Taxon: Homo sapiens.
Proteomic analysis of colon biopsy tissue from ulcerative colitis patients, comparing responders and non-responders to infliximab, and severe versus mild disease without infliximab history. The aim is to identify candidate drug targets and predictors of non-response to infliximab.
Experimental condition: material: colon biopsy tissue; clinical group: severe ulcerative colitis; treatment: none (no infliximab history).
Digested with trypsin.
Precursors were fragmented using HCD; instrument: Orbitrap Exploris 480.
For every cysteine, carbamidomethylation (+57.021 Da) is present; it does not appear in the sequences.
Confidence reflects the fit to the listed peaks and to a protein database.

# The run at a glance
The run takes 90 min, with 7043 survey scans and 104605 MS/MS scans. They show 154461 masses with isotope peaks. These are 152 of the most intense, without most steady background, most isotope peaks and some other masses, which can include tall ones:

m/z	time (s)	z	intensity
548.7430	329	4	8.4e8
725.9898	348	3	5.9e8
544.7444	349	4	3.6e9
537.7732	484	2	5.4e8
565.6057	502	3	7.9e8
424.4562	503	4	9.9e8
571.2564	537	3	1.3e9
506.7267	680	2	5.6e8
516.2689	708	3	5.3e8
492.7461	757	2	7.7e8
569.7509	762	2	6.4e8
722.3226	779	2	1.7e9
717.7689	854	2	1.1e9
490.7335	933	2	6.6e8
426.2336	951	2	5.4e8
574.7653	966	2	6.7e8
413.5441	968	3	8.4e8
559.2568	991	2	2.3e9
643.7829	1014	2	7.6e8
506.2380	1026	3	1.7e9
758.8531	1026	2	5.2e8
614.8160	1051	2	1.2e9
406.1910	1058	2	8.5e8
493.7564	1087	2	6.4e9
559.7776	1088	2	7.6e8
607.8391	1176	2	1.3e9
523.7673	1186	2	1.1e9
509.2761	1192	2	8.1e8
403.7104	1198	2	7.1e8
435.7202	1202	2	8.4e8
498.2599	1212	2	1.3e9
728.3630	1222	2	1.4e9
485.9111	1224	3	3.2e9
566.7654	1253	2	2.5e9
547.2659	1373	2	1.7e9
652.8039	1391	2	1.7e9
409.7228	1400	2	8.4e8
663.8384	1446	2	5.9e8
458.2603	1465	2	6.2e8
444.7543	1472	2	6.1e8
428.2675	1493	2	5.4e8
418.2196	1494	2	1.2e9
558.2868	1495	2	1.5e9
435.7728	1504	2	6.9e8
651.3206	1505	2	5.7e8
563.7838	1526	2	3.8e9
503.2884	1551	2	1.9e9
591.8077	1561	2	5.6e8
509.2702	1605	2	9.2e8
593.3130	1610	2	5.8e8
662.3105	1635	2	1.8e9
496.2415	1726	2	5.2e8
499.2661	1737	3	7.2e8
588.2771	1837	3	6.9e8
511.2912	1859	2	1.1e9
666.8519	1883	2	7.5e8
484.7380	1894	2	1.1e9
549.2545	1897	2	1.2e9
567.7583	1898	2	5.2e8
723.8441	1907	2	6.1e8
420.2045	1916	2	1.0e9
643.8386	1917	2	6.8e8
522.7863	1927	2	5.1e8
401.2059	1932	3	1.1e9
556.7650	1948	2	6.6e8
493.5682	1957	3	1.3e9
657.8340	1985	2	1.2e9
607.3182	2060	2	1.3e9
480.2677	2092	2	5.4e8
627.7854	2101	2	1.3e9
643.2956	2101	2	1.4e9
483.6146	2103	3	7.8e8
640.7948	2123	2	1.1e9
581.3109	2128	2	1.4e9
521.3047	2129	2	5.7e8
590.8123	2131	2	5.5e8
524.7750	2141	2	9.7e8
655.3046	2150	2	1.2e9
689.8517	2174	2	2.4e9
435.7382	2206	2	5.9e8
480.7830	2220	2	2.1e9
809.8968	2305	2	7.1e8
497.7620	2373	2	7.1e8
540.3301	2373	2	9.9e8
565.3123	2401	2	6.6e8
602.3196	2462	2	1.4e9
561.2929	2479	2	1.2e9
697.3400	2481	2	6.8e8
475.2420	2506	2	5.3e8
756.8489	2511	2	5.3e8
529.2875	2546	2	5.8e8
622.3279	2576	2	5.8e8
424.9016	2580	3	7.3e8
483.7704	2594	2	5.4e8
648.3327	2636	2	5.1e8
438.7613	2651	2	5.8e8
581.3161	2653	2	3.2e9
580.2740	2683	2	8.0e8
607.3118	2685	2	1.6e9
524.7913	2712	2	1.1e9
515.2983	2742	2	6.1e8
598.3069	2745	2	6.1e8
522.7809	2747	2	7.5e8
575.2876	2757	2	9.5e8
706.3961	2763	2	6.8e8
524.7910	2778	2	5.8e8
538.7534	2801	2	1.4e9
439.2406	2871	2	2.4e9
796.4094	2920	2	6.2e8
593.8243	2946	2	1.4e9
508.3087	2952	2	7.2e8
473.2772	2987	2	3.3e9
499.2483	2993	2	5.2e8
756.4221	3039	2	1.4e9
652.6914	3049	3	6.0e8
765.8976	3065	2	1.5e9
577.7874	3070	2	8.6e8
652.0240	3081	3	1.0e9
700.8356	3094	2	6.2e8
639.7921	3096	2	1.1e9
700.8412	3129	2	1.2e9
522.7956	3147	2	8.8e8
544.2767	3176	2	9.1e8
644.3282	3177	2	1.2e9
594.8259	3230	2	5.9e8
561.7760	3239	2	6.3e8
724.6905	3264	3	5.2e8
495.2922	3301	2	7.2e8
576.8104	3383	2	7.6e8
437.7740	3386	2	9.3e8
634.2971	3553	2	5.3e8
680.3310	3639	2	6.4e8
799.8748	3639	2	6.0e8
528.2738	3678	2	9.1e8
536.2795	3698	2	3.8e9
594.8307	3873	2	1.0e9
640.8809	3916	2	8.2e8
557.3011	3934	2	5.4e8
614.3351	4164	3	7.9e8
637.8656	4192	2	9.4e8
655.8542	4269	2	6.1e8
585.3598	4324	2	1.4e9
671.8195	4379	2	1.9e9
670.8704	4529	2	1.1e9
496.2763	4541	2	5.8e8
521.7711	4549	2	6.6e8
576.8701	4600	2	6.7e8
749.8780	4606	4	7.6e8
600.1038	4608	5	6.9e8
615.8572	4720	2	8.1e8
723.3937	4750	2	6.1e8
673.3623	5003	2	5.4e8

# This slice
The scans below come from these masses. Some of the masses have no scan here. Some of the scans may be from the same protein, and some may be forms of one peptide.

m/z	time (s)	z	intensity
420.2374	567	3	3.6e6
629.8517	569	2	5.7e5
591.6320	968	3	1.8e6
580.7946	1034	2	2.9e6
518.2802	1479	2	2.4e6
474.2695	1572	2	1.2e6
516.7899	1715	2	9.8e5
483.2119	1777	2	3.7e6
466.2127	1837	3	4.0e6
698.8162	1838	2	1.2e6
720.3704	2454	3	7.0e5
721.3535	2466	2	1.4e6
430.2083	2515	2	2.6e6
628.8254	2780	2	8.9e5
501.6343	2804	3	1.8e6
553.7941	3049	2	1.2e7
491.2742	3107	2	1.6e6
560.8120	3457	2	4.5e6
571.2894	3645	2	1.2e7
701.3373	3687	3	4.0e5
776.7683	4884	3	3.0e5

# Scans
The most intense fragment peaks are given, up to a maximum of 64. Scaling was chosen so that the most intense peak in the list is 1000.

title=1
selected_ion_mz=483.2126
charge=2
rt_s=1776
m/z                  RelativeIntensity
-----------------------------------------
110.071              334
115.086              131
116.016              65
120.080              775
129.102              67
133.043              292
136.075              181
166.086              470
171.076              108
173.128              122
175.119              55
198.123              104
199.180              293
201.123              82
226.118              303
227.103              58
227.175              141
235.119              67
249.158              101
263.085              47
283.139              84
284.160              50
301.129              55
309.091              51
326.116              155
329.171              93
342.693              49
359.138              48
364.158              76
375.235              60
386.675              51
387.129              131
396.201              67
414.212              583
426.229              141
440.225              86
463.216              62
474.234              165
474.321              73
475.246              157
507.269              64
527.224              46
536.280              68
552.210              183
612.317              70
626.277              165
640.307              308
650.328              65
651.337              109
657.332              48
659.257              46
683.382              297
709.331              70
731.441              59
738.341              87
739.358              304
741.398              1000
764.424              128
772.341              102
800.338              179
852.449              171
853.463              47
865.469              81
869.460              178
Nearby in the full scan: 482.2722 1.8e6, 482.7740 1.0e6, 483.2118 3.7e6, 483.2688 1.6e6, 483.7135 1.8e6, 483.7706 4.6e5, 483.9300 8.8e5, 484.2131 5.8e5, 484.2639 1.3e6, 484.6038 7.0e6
First choice: LYHPECF
Est. probability: 0.65
Not ruled out: anything else [0.35]
Source protein: PDZ and LIM domain protein 4 (PDLIM4, P50479), if the peptide is right
Labelled peaks: 110.071 -> H immonium | 120.080 -> F immonium | 133.043 -> C(cam) immonium | 136.075 -> Y immonium | 166.086 -> y1 | 249.158 -> a2 | 326.116 -> y2 | 364.158 -> HPE internal | 387.129 -> PEC internal | 396.201 -> b3-H2O | 414.212 -> b3 | 527.224 -> YHPE internal | 552.210 -> y4 | 640.307 -> b5 | 772.341 -> a6 | 800.338 -> b6

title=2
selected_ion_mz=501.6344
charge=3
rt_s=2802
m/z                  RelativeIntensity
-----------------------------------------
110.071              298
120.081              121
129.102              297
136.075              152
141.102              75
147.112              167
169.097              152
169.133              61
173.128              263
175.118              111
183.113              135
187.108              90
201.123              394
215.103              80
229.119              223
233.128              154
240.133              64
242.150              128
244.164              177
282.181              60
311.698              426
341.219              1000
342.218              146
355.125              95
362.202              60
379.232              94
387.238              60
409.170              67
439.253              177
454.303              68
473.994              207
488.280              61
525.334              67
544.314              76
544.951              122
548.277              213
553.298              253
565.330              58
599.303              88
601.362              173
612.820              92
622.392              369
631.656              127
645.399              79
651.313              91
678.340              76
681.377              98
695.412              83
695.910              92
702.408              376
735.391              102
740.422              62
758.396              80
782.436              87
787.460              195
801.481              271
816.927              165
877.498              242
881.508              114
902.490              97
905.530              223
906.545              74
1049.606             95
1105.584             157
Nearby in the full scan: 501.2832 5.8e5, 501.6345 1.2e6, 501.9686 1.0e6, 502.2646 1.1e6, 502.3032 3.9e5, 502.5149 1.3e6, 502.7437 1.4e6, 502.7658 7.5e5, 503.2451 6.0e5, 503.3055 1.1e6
First choice: LDLQKPSVPAIPPK
Est. probability: 0.99
Not ruled out: nothing close
Source protein: SH3 domain-containing kinase-binding protein 1 (SH3KBP1, Q96B97)
Labelled peaks: 129.102 -> y1-H2O | 147.112 -> y1 | 201.123 -> a2 | 229.119 -> b2 | 244.164 -> y2 | 282.181 -> PAI internal | 311.698 -> y6++ | 341.219 -> y3 | 379.232 -> PAIP internal | 454.303 -> y4 | 525.334 -> y5 | 565.330 -> PSVPAI internal | 622.392 -> y6 | 695.412 -> b6 | 782.436 -> b7 | 881.508 -> b8 | 905.530 -> y9 | 1049.606 -> b10

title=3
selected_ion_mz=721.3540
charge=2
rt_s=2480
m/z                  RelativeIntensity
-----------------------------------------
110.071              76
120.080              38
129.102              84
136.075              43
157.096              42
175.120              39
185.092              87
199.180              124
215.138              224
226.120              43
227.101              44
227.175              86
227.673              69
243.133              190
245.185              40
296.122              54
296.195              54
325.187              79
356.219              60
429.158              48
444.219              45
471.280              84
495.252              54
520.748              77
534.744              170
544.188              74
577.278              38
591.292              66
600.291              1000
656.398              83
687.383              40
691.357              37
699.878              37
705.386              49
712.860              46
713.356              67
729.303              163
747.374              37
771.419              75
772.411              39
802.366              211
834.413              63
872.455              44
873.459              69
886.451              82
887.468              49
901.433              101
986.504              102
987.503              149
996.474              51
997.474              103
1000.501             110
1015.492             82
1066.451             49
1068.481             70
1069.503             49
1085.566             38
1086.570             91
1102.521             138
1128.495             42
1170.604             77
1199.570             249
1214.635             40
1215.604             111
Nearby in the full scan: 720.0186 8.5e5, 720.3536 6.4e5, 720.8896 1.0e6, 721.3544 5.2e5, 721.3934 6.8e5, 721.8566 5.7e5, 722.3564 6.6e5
First choice: LEPSEDDGKPELL
Est. probability: 0.99
Not ruled out: nothing close
Source protein: Versican core protein (VCAN, P13611)
Labelled peaks: 157.096 -> PS-CO internal | 185.092 -> PS internal | 215.138 -> a2 | 227.101 -> EP internal | 227.175 -> y2-H2O | 243.133 -> b2 | 245.185 -> y2 | 356.219 -> y3-H2O | 429.158 -> PSED internal | 471.280 -> y4 | 534.744 -> b10++ | 544.188 -> PSEDD internal | 591.292 -> y11-H2O++ | 600.291 -> y11++ | 656.398 -> y6 | 771.419 -> y7 | 886.451 -> y8 | 997.474 -> y9-H2O | 1015.492 -> y9 | 1068.481 -> b10 | 1102.521 -> y10 | 1199.570 -> y11

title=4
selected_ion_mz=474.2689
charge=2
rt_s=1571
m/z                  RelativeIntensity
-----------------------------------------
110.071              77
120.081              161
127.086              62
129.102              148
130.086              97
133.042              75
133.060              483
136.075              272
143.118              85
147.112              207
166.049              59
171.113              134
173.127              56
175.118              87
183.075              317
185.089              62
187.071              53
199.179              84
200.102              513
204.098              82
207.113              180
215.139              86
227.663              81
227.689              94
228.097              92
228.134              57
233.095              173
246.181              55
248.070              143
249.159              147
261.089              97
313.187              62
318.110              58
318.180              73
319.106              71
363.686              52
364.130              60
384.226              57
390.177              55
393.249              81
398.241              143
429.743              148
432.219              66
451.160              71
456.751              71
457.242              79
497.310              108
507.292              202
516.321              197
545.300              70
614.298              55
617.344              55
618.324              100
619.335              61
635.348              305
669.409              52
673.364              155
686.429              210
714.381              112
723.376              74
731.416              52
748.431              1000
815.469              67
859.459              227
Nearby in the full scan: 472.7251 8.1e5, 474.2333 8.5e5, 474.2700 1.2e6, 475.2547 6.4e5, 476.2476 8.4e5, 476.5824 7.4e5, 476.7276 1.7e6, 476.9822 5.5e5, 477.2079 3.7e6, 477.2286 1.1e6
First choice: AQLQNFVK
Est. probability: 0.99
Not ruled out: nothing close
Source protein: Arf-GAP with coiled-coil, ANK repeat and PH domain-containing protein 2 (ACAP2, Q15057)
Labelled peaks: 120.081 -> F immonium | 129.102 -> y1-H2O | 130.086 -> y1-NH3 | 147.112 -> y1 | 183.075 -> b2-NH3 | 200.102 -> b2 | 246.181 -> y2 | 313.187 -> b3 | 318.180 -> y5++ | 390.177 -> QNF internal | 393.249 -> y3 | 507.292 -> y4 | 618.324 -> y5-NH3 | 635.348 -> y5 | 731.416 -> y6-NH3 | 748.431 -> y6 | 859.459 -> y7-NH3

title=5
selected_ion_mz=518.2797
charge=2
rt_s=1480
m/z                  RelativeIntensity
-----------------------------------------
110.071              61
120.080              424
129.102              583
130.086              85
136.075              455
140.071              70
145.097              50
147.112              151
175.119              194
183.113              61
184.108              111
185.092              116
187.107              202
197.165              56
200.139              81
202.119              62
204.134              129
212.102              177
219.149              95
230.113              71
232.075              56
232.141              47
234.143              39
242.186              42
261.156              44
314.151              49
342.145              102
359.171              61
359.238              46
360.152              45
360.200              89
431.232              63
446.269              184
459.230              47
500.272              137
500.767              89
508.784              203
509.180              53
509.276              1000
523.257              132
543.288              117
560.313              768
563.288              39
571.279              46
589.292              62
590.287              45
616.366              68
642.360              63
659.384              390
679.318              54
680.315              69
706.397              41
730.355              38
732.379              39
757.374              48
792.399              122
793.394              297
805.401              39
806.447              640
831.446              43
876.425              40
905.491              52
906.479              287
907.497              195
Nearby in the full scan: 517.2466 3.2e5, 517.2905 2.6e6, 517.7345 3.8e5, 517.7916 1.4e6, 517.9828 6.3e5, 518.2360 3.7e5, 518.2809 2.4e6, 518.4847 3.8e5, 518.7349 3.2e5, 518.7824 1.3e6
First choice: QTFVNSAIR
Est. probability: 0.99
Not ruled out: nothing close
Source protein: Chitotriosidase-1 (CHIT1, Q13231)
Labelled peaks: 120.080 -> F immonium | 175.119 -> y1 | 202.119 -> a2 | 212.102 -> b2-H2O | 230.113 -> b2 | 359.171 -> b3-H2O | 359.238 -> y3 | 360.152 -> b3-NH3 | 446.269 -> y4 | 459.230 -> b4-NH3 | 509.276 -> precursor-H2O++ | 543.288 -> y5-NH3 | 560.313 -> y5 | 590.287 -> b5 | 642.360 -> y6-NH3 | 659.384 -> y6 | 730.355 -> b7-H2O | 806.447 -> y7 | 907.497 -> y8

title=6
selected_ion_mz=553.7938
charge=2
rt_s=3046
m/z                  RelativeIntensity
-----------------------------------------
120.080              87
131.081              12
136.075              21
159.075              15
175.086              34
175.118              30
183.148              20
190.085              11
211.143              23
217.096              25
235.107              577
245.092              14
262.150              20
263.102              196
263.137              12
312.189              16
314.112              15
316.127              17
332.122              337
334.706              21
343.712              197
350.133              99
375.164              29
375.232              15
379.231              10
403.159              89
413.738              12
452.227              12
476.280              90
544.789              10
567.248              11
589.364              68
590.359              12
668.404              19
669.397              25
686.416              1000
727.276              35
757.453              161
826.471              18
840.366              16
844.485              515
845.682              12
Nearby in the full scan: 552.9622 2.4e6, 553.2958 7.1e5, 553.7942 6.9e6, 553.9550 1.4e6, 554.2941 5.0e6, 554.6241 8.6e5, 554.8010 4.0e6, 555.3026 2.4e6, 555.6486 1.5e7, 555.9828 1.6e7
First choice: DFSAPLTISR
Est. probability: 0.99
Not ruled out: nothing close
Source protein: PDZ and LIM domain protein 4 (PDLIM4, P50479)
Labelled peaks: 120.080 -> F immonium | 131.081 -> SA-CO internal | 159.075 -> SA internal | 175.118 -> y1 | 183.148 -> PL-CO internal | 211.143 -> PL internal | 235.107 -> a2 | 245.092 -> b2-H2O | 262.150 -> y2 | 263.102 -> b2 | 312.189 -> PLT internal | 332.122 -> b3-H2O | 334.706 -> y6-H2O++ | 343.712 -> y6++ | 350.133 -> b3 | 375.232 -> y3 | 379.231 -> y7++ | 403.159 -> b4-H2O | 413.738 -> y8-H2O++ | 476.280 -> y4 | 544.789 -> precursor-H2O++ | 589.364 -> y5 | 668.404 -> y6-H2O | 669.397 -> y6-NH3 | 686.416 -> y6 | 757.453 -> y7 | 826.471 -> y8-H2O | 844.485 -> y8

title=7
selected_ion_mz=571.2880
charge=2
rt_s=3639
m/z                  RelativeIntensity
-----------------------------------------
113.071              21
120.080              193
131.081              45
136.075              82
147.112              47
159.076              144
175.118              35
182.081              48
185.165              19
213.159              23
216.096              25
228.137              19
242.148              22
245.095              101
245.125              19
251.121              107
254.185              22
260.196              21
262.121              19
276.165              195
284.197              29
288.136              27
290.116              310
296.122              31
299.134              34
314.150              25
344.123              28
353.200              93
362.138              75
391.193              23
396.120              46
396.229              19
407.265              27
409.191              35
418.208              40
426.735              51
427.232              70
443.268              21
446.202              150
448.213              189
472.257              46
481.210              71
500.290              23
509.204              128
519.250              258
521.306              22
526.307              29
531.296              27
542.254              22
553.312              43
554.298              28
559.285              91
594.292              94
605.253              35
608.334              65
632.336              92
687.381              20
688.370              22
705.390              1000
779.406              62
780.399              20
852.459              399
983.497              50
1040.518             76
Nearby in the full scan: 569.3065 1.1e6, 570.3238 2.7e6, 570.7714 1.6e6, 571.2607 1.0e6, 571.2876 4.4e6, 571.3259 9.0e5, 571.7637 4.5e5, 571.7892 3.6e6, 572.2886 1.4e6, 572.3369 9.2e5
First choice: TGMFPSNFIK
Est. probability: 0.99
Not ruled out: nothing close
Source protein: SH3 domain-containing kinase-binding protein 1 (SH3KBP1, Q96B97)
Labelled peaks: 120.080 -> F immonium | 131.081 -> a2 | 147.112 -> y1 | 159.076 -> b2 | 245.125 -> FP internal | 260.196 -> y2 | 262.121 -> a3 | 290.116 -> b3 | 299.134 -> PSN internal | 353.200 -> y6++ | 407.265 -> y3 | 426.735 -> y7++ | 446.202 -> FPSN internal | 521.306 -> y4 | 559.285 -> PSNFI internal | 608.334 -> y5 | 687.381 -> y6-H2O | 688.370 -> y6-NH3 | 705.390 -> y6 | 852.459 -> y7 | 983.497 -> y8 | 1040.518 -> y9

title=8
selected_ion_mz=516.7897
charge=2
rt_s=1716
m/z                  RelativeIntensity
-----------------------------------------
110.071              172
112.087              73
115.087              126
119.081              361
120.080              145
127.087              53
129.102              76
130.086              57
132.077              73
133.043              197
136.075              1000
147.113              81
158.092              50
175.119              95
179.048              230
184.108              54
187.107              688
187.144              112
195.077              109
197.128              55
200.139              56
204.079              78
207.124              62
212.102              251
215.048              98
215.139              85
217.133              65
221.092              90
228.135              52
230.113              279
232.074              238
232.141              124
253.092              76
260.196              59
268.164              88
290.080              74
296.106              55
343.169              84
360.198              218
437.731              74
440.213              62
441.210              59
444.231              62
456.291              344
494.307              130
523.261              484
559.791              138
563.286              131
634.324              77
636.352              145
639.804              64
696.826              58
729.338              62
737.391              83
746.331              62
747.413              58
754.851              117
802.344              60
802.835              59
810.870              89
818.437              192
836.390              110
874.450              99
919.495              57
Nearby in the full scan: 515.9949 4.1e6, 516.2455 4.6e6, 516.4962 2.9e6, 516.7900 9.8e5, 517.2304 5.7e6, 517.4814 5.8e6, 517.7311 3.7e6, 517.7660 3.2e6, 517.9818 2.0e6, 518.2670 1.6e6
First choice: no reliable match

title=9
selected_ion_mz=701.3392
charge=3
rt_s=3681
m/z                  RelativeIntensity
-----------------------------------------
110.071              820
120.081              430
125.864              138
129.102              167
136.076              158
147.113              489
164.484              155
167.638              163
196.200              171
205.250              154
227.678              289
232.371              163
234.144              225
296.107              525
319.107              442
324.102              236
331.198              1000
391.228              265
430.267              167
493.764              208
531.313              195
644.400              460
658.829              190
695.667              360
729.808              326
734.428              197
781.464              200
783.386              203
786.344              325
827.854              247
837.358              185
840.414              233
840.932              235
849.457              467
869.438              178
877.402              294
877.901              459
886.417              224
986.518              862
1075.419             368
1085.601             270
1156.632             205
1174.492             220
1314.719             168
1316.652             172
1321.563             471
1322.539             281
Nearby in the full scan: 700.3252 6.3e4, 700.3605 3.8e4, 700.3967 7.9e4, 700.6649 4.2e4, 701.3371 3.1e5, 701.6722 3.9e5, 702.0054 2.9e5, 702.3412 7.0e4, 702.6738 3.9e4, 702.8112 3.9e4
First choice: CYVDHLDGDVFHLTVPSK
Est. probability: 0.99
Not ruled out: nothing close
Source protein: Versican core protein (VCAN, P13611)
Labelled peaks: 110.071 -> H immonium | 120.081 -> F immonium | 129.102 -> y1-H2O | 136.076 -> Y immonium | 147.113 -> y1 | 234.144 -> y2 | 296.107 -> a2 | 324.102 -> b2 | 331.198 -> y3 | 391.228 -> y7++ | 430.267 -> y4 | 531.313 -> y5 | 644.400 -> y6 | 695.667 -> precursor-NH3+++ | 729.808 -> b12++ | 781.464 -> y7 | 786.344 -> b13++ | 827.854 -> b14-H2O++ | 840.414 -> y15++ | 877.402 -> b15-H2O++ | 877.901 -> b15-H2O++ M+1 | 886.417 -> b15++ | 1075.419 -> b9 | 1174.492 -> b10 | 1321.563 -> b11

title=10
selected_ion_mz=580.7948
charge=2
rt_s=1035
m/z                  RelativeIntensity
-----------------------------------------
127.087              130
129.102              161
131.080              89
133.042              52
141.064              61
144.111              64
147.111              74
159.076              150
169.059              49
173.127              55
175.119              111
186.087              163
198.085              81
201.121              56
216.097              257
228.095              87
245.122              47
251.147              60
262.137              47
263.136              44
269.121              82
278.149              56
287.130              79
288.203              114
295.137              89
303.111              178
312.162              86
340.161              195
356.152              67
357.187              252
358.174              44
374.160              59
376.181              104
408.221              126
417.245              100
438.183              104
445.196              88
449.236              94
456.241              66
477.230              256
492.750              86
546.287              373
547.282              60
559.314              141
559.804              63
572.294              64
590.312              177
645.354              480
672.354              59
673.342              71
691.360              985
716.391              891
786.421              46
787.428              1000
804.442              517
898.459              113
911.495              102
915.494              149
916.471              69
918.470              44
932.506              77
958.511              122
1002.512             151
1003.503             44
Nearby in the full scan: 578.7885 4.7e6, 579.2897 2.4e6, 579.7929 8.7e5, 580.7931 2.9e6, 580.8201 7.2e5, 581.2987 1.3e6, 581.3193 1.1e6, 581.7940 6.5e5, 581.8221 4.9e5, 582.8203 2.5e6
First choice: ASSQAAVEELR
Est. probability: 0.99
Not ruled out: nothing close
Source protein: SH3 domain-containing kinase-binding protein 1 (SH3KBP1, Q96B97)
Labelled peaks: 131.080 -> a2 | 141.064 -> b2-H2O | 159.076 -> b2 | 175.119 -> y1 | 198.085 -> SQ-H2O internal | 216.097 -> SQ internal | 228.095 -> b3-H2O | 288.203 -> y2 | 356.152 -> b4-H2O | 358.174 -> SQAA internal | 417.245 -> y3 | 449.236 -> y8-H2O++ | 546.287 -> y4 | 645.354 -> y5 | 716.391 -> y6 | 787.428 -> y7 | 898.459 -> y8-NH3 | 915.494 -> y8 | 1002.512 -> y9

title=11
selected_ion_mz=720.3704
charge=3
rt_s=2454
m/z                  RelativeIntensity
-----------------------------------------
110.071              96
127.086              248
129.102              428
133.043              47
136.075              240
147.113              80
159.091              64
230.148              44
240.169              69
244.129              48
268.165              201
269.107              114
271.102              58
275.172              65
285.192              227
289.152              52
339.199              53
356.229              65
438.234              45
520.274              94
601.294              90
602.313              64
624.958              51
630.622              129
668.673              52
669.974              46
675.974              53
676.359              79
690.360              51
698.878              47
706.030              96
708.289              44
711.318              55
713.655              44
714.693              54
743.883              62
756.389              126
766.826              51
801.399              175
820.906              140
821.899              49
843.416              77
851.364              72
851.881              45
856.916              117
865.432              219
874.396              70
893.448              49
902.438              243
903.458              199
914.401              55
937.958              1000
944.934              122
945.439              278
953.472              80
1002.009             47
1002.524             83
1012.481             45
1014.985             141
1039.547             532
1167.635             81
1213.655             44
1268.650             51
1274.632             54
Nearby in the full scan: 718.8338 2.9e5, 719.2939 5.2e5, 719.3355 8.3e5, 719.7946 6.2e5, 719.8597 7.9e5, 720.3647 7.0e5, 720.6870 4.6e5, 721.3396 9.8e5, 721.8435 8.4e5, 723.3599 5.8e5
First choice: LK[+43.0058]AYEDQTKPVLEYYQK
Est. probability: 0.80
Not ruled out: [+43.0058]-LKAYEDQTKPVLEYYQK [0.05]; anything else [0.15]
The fragments leave the site open.
Source protein: GTP:AMP phosphotransferase AK3, mitochondrial (AK3, Q9UIJ7)
Labelled peaks for the first candidate: 129.102 -> y1-H2O | 136.075 -> Y immonium | 147.113 -> y1 | 230.148 -> TK internal | 268.165 -> b2-NH3 | 275.172 -> y2 | 285.192 -> b2 | 339.199 -> b3-NH3 | 356.229 -> b3 | 438.234 -> y3 | 520.274 -> y8++ | 601.294 -> y4 | 602.313 -> PVLEY internal | 690.360 -> y11-NH3++ | 698.878 -> y11++ | 714.693 -> precursor-NH3+++ | 756.389 -> y12++ | 820.906 -> y13++ | 843.416 -> y6 | 874.396 -> b7-NH3 | 893.448 -> y14-H2O++ | 902.438 -> y14++ | 937.958 -> y15++ | 1014.985 -> y16-NH3++ | 1039.547 -> y8 | 1167.635 -> y9

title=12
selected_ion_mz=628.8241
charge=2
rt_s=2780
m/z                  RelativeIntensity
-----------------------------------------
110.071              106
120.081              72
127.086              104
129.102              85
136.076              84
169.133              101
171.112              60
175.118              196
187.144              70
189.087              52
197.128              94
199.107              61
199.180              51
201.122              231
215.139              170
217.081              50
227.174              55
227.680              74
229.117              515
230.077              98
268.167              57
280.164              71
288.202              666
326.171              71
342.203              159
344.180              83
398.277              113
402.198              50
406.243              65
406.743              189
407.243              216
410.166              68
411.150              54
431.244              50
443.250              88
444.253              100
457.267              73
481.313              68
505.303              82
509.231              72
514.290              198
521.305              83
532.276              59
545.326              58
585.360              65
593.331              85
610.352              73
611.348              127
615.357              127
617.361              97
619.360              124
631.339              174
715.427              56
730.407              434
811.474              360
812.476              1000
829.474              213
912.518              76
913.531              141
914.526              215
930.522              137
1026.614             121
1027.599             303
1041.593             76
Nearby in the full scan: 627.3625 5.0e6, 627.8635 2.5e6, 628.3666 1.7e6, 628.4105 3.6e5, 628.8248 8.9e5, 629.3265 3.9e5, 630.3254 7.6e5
First choice: DNPTVVVEDLR
Est. probability: 0.99
Not ruled out: nothing close
Source protein: Arf-GAP with coiled-coil, ANK repeat and PH domain-containing protein 2 (ACAP2, Q15057)
Labelled peaks: 175.118 -> y1 | 230.077 -> b2 | 288.202 -> y2 | 410.166 -> b4-H2O | 411.150 -> b4-NH3 | 509.231 -> b5-H2O | 514.290 -> y9++ | 532.276 -> y4 | 631.339 -> y5 | 730.407 -> y6 | 829.474 -> y7 | 912.518 -> y8-H2O | 930.522 -> y8

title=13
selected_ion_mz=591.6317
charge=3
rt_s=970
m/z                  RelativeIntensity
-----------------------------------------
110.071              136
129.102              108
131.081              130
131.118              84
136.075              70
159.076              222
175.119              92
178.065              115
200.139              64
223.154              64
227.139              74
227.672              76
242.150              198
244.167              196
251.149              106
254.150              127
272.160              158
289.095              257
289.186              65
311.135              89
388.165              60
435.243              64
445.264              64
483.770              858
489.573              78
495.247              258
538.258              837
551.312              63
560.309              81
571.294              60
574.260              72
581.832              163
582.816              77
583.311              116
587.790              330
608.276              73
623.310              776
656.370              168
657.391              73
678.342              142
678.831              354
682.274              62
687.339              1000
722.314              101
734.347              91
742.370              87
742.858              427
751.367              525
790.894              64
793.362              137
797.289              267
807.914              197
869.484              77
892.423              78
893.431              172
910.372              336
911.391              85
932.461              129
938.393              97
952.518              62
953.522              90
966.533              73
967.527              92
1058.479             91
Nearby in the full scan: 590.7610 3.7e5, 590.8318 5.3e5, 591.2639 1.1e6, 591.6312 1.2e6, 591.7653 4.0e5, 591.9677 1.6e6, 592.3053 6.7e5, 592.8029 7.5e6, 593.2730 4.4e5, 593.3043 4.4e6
First choice: SALQQAVPTESTDNRR
Est. probability: 0.99
Not ruled out: nothing close
Source protein: Eukaryotic translation initiation factor 4 gamma 1 (EIF4G1, Q04637)
Labelled peaks: 131.081 -> a2 | 159.076 -> b2 | 175.119 -> y1 | 242.150 -> LQ internal | 244.167 -> a3 | 254.150 -> b3-H2O | 272.160 -> b3 | 445.264 -> y3 | 538.258 -> y9++ | 587.790 -> y10++ | 623.310 -> y11++ | 678.342 -> y12-H2O++ | 678.831 -> y12-NH3++ | 687.339 -> y12++ | 742.370 -> y13-H2O++ | 742.858 -> y13-NH3++ | 751.367 -> y13++ | 790.894 -> b15-H2O++ | 807.914 -> y14++ | 1058.479 -> y9-NH3

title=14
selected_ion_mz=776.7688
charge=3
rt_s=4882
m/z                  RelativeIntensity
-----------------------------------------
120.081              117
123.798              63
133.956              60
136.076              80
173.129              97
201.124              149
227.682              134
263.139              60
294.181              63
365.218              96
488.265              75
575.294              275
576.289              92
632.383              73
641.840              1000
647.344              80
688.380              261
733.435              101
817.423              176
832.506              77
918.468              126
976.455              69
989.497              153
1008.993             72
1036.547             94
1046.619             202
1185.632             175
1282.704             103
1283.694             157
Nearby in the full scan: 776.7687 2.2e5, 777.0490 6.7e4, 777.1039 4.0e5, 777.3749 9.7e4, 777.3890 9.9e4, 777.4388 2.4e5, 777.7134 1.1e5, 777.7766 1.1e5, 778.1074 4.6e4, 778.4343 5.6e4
First choice: SLLGPPPGLLTPPVATELSQNAR
Est. probability: 0.90
Not ruled out: nothing close
Source protein: Cell cycle and apoptosis regulator protein 2 (CCAR2, Q8N163)
Labelled peaks: 173.129 -> a2 | 201.124 -> b2 | 294.181 -> PPV internal | 365.218 -> LGPP internal | 488.265 -> y4 | 575.294 -> y5 | 641.840 -> y12++ | 688.380 -> y6 | 817.423 -> y7 | 832.506 -> b9 | 918.468 -> y8 | 989.497 -> y9 | 1046.619 -> b11 | 1185.632 -> y11 | 1282.704 -> y12

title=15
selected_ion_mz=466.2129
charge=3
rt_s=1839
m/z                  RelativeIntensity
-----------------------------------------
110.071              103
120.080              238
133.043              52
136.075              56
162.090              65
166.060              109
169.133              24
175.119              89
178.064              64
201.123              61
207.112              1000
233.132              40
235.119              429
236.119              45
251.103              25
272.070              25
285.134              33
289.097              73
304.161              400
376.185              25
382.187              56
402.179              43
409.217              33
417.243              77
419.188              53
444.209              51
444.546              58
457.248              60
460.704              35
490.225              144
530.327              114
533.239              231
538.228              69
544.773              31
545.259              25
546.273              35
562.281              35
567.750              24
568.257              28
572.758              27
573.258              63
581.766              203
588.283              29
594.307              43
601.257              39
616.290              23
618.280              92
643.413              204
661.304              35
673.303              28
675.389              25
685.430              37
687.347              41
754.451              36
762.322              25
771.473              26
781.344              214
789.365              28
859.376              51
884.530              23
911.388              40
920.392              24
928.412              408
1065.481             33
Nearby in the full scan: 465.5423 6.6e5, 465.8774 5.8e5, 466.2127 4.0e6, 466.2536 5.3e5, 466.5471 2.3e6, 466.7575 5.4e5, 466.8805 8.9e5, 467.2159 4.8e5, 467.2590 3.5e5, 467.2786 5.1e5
First choice: SFPHFYQADER
Est. probability: 0.99
Not ruled out: nothing close
Source protein: Lysosome membrane protein 2 (SCARB2, Q14108)
Labelled peaks: 110.071 -> H immonium | 120.080 -> F immonium | 136.075 -> Y immonium | 175.119 -> y1 | 207.112 -> a2 | 235.119 -> PH internal | 285.134 -> HF internal | 304.161 -> y2 | 382.187 -> FPH internal | 419.188 -> y3 | 490.225 -> y4 | 533.239 -> y8++ | 538.228 -> b9-H2O++ | 572.758 -> y9-H2O++ | 573.258 -> y9-NH3++ | 581.766 -> y9++ | 601.257 -> y5-NH3 | 616.290 -> b5 | 618.280 -> y5 | 673.303 -> PHFYQ internal | 781.344 -> y6 | 911.388 -> y7-NH3 | 928.412 -> y7 | 1065.481 -> y8

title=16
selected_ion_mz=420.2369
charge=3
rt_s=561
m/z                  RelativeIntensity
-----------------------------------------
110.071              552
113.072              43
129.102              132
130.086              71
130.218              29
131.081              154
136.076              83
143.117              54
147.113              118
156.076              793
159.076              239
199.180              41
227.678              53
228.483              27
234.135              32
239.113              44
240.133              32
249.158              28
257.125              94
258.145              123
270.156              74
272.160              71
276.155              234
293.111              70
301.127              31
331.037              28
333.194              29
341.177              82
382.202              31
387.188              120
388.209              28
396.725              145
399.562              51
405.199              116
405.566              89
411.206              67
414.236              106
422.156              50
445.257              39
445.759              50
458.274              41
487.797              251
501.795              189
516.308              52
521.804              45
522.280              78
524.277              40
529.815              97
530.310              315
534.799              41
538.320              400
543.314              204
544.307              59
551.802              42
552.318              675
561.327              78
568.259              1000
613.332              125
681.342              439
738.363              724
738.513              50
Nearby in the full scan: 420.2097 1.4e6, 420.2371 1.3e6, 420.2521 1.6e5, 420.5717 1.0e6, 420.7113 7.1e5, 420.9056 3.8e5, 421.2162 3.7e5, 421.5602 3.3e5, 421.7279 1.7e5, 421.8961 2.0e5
First choice: RPERPVGPLTH
Est. probability: 0.99
Not ruled out: nothing close
Source protein: SH3 domain-containing kinase-binding protein 1 (SH3KBP1, Q96B97)
Labelled peaks: 110.071 -> H immonium | 156.076 -> y1 | 234.135 -> y4++ | 239.113 -> y2-H2O | 257.125 -> y2 | 270.156 -> b4++ | 388.209 -> b7-NH3++ | 396.725 -> b7++ | 414.236 -> precursor-H2O+++ | 445.257 -> b8++ | 501.795 -> b9++ | 522.280 -> b4-NH3 | 524.277 -> y5 | 543.314 -> b10-H2O++ | 551.802 -> y10++ | 552.318 -> b10++

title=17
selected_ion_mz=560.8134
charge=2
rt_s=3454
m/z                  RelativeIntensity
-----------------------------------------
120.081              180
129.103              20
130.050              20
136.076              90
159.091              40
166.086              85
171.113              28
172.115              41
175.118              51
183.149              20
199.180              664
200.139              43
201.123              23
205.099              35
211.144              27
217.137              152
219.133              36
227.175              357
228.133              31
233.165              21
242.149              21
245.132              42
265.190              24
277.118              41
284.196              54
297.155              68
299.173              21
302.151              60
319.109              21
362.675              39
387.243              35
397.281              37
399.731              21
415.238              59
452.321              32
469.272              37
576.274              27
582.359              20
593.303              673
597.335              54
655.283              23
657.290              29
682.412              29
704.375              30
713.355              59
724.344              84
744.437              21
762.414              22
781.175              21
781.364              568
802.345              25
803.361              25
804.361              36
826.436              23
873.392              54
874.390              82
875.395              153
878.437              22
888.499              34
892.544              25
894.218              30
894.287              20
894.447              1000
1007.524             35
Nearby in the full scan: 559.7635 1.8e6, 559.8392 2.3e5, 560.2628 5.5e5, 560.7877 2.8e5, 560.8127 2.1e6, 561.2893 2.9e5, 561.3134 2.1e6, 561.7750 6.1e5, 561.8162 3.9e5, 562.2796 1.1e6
First choice: LILGMPTYGR
Est. probability: 0.99
Not ruled out: nothing close
Source protein: Chitotriosidase-1 (CHIT1, Q13231)
Labelled peaks: 136.076 -> Y immonium | 171.113 -> LG internal | 175.118 -> y1 | 199.180 -> a2 | 227.175 -> b2 | 284.196 -> ILG internal | 297.155 -> y5++ | 302.151 -> LGM internal | 362.675 -> y6++ | 397.281 -> b4 | 415.238 -> ILGM internal | 576.274 -> y5-NH3 | 593.303 -> y5 | 724.344 -> y6 | 781.364 -> y7 | 894.447 -> y8 | 1007.524 -> y9

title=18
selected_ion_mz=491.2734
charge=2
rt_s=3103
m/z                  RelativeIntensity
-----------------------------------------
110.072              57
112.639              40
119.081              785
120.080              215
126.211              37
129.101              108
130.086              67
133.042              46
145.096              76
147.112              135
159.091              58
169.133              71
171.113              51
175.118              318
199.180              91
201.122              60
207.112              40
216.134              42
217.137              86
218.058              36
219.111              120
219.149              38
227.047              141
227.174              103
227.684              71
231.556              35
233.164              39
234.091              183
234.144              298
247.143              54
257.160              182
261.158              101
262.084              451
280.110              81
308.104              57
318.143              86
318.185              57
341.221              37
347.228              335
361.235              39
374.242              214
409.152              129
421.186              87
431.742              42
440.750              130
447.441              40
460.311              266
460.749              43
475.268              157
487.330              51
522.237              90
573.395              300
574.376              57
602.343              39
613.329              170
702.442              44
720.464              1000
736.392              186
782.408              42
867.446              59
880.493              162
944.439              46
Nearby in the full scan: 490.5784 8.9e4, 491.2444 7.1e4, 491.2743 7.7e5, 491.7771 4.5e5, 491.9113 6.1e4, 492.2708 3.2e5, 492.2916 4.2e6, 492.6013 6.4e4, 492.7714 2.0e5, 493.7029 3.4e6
First choice: TCFIILSK
Est. probability: 0.99
Not ruled out: nothing close
Source protein: Exportin-T (XPOT, O43592)
Labelled peaks: 120.080 -> F immonium | 129.101 -> y1-H2O | 130.086 -> y1-NH3 | 133.042 -> C(cam) immonium | 147.112 -> y1 | 199.180 -> II-CO internal | 201.122 -> LS internal | 216.134 -> y2-H2O | 227.174 -> II internal | 233.164 -> FI-CO internal | 234.091 -> a2 | 234.144 -> y2 | 261.158 -> FI internal | 262.084 -> b2 | 280.110 -> CF-CO internal | 308.104 -> CF internal | 347.228 -> y3 | 374.242 -> FII internal | 409.152 -> b3 | 421.186 -> CFI internal | 431.742 -> y7-H2O++ | 440.750 -> y7++ | 460.311 -> y4 | 487.330 -> FIIL internal | 522.237 -> b4 | 573.395 -> y5 | 720.464 -> y6 | 880.493 -> y7

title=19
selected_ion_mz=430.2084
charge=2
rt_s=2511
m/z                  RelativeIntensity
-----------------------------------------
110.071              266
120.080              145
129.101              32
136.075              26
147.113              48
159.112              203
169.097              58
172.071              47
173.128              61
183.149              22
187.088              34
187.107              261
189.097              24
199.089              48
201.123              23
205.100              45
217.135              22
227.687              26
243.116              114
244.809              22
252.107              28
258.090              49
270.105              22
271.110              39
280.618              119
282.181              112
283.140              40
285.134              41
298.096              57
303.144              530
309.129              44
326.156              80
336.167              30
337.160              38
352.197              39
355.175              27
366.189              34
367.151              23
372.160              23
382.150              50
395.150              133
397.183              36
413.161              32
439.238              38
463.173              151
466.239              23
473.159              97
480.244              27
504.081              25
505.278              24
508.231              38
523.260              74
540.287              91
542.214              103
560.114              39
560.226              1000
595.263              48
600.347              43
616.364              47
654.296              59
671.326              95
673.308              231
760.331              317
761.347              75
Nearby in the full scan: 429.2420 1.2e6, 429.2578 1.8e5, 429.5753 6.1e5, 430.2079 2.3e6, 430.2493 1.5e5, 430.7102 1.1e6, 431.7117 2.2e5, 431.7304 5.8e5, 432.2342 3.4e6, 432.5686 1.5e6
First choice: VSLPCHF
Est. probability: 0.99
Not ruled out: nothing close
Source protein: Versican core protein (VCAN, P13611)
Labelled peaks: 110.071 -> H immonium | 120.080 -> F immonium | 159.112 -> a2 | 169.097 -> b2-H2O | 173.128 -> SL-CO internal | 187.107 -> b2 | 201.123 -> SL internal | 258.090 -> PC internal | 280.618 -> y4++ | 282.181 -> b3-H2O | 285.134 -> y2-H2O | 298.096 -> CH internal | 303.144 -> y2 | 337.160 -> y5++ | 395.150 -> PCH internal | 463.173 -> y3 | 508.231 -> LPCH internal | 542.214 -> y4-H2O | 560.226 -> y4 | 673.308 -> y5 | 760.331 -> y6

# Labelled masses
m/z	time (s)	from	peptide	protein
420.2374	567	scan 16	RPERPVGPLTH	SH3KBP1
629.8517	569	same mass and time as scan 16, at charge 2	RPERPVGPLTH	SH3KBP1
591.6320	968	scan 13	SALQQAVPTESTDNRR	EIF4G1
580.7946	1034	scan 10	ASSQAAVEELR	SH3KBP1
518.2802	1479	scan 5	QTFVNSAIR	CHIT1
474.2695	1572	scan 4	AQLQNFVK	ACAP2
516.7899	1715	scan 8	no label	-
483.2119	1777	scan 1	LYHPECF (uncertain)	PDLIM4, if the peptide is right
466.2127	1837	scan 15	SFPHFYQADER	SCARB2
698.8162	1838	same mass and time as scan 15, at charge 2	SFPHFYQADER	SCARB2
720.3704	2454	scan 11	LK[+43.0058]AYEDQTKPVLEYYQK (site uncertain)	AK3
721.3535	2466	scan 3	LEPSEDDGKPELL	VCAN
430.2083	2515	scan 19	VSLPCHF	VCAN
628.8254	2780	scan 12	DNPTVVVEDLR	ACAP2
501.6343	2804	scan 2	LDLQKPSVPAIPPK	SH3KBP1
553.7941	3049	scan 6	DFSAPLTISR	PDLIM4
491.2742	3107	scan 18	TCFIILSK	XPOT
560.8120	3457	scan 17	LILGMPTYGR	CHIT1
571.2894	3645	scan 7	TGMFPSNFIK	SH3KBP1
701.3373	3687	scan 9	CYVDHLDGDVFHLTVPSK	VCAN
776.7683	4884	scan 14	SLLGPPPGLLTPPVATELSQNAR	CCAR2

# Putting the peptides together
- Scans 2, 7, 10 and 16: 4 peptides of SH3 domain-containing kinase-binding protein 1 (SH3KBP1, Q96B97). These scans cover residues 144-153, 388-401, 421-431 and 603-613 of its 665 residues.
- Scans 3, 9 and 19: 3 peptides of Versican core protein (VCAN, P13611). These scans cover residues 40-46, 243-260 and 2898-2910 of its 3396 residues.
- Scans 4 and 12: 2 peptides of Arf-GAP with coiled-coil, ANK repeat and PH domain-containing protein 2 (ACAP2, Q15057). These scans cover residues 107-114 and 304-314 of its 778 residues.
- Scans 5 and 17: 2 peptides of Chitotriosidase-1 (CHIT1, Q13231). These scans cover residues 117-125 and 260-269 of its 466 residues.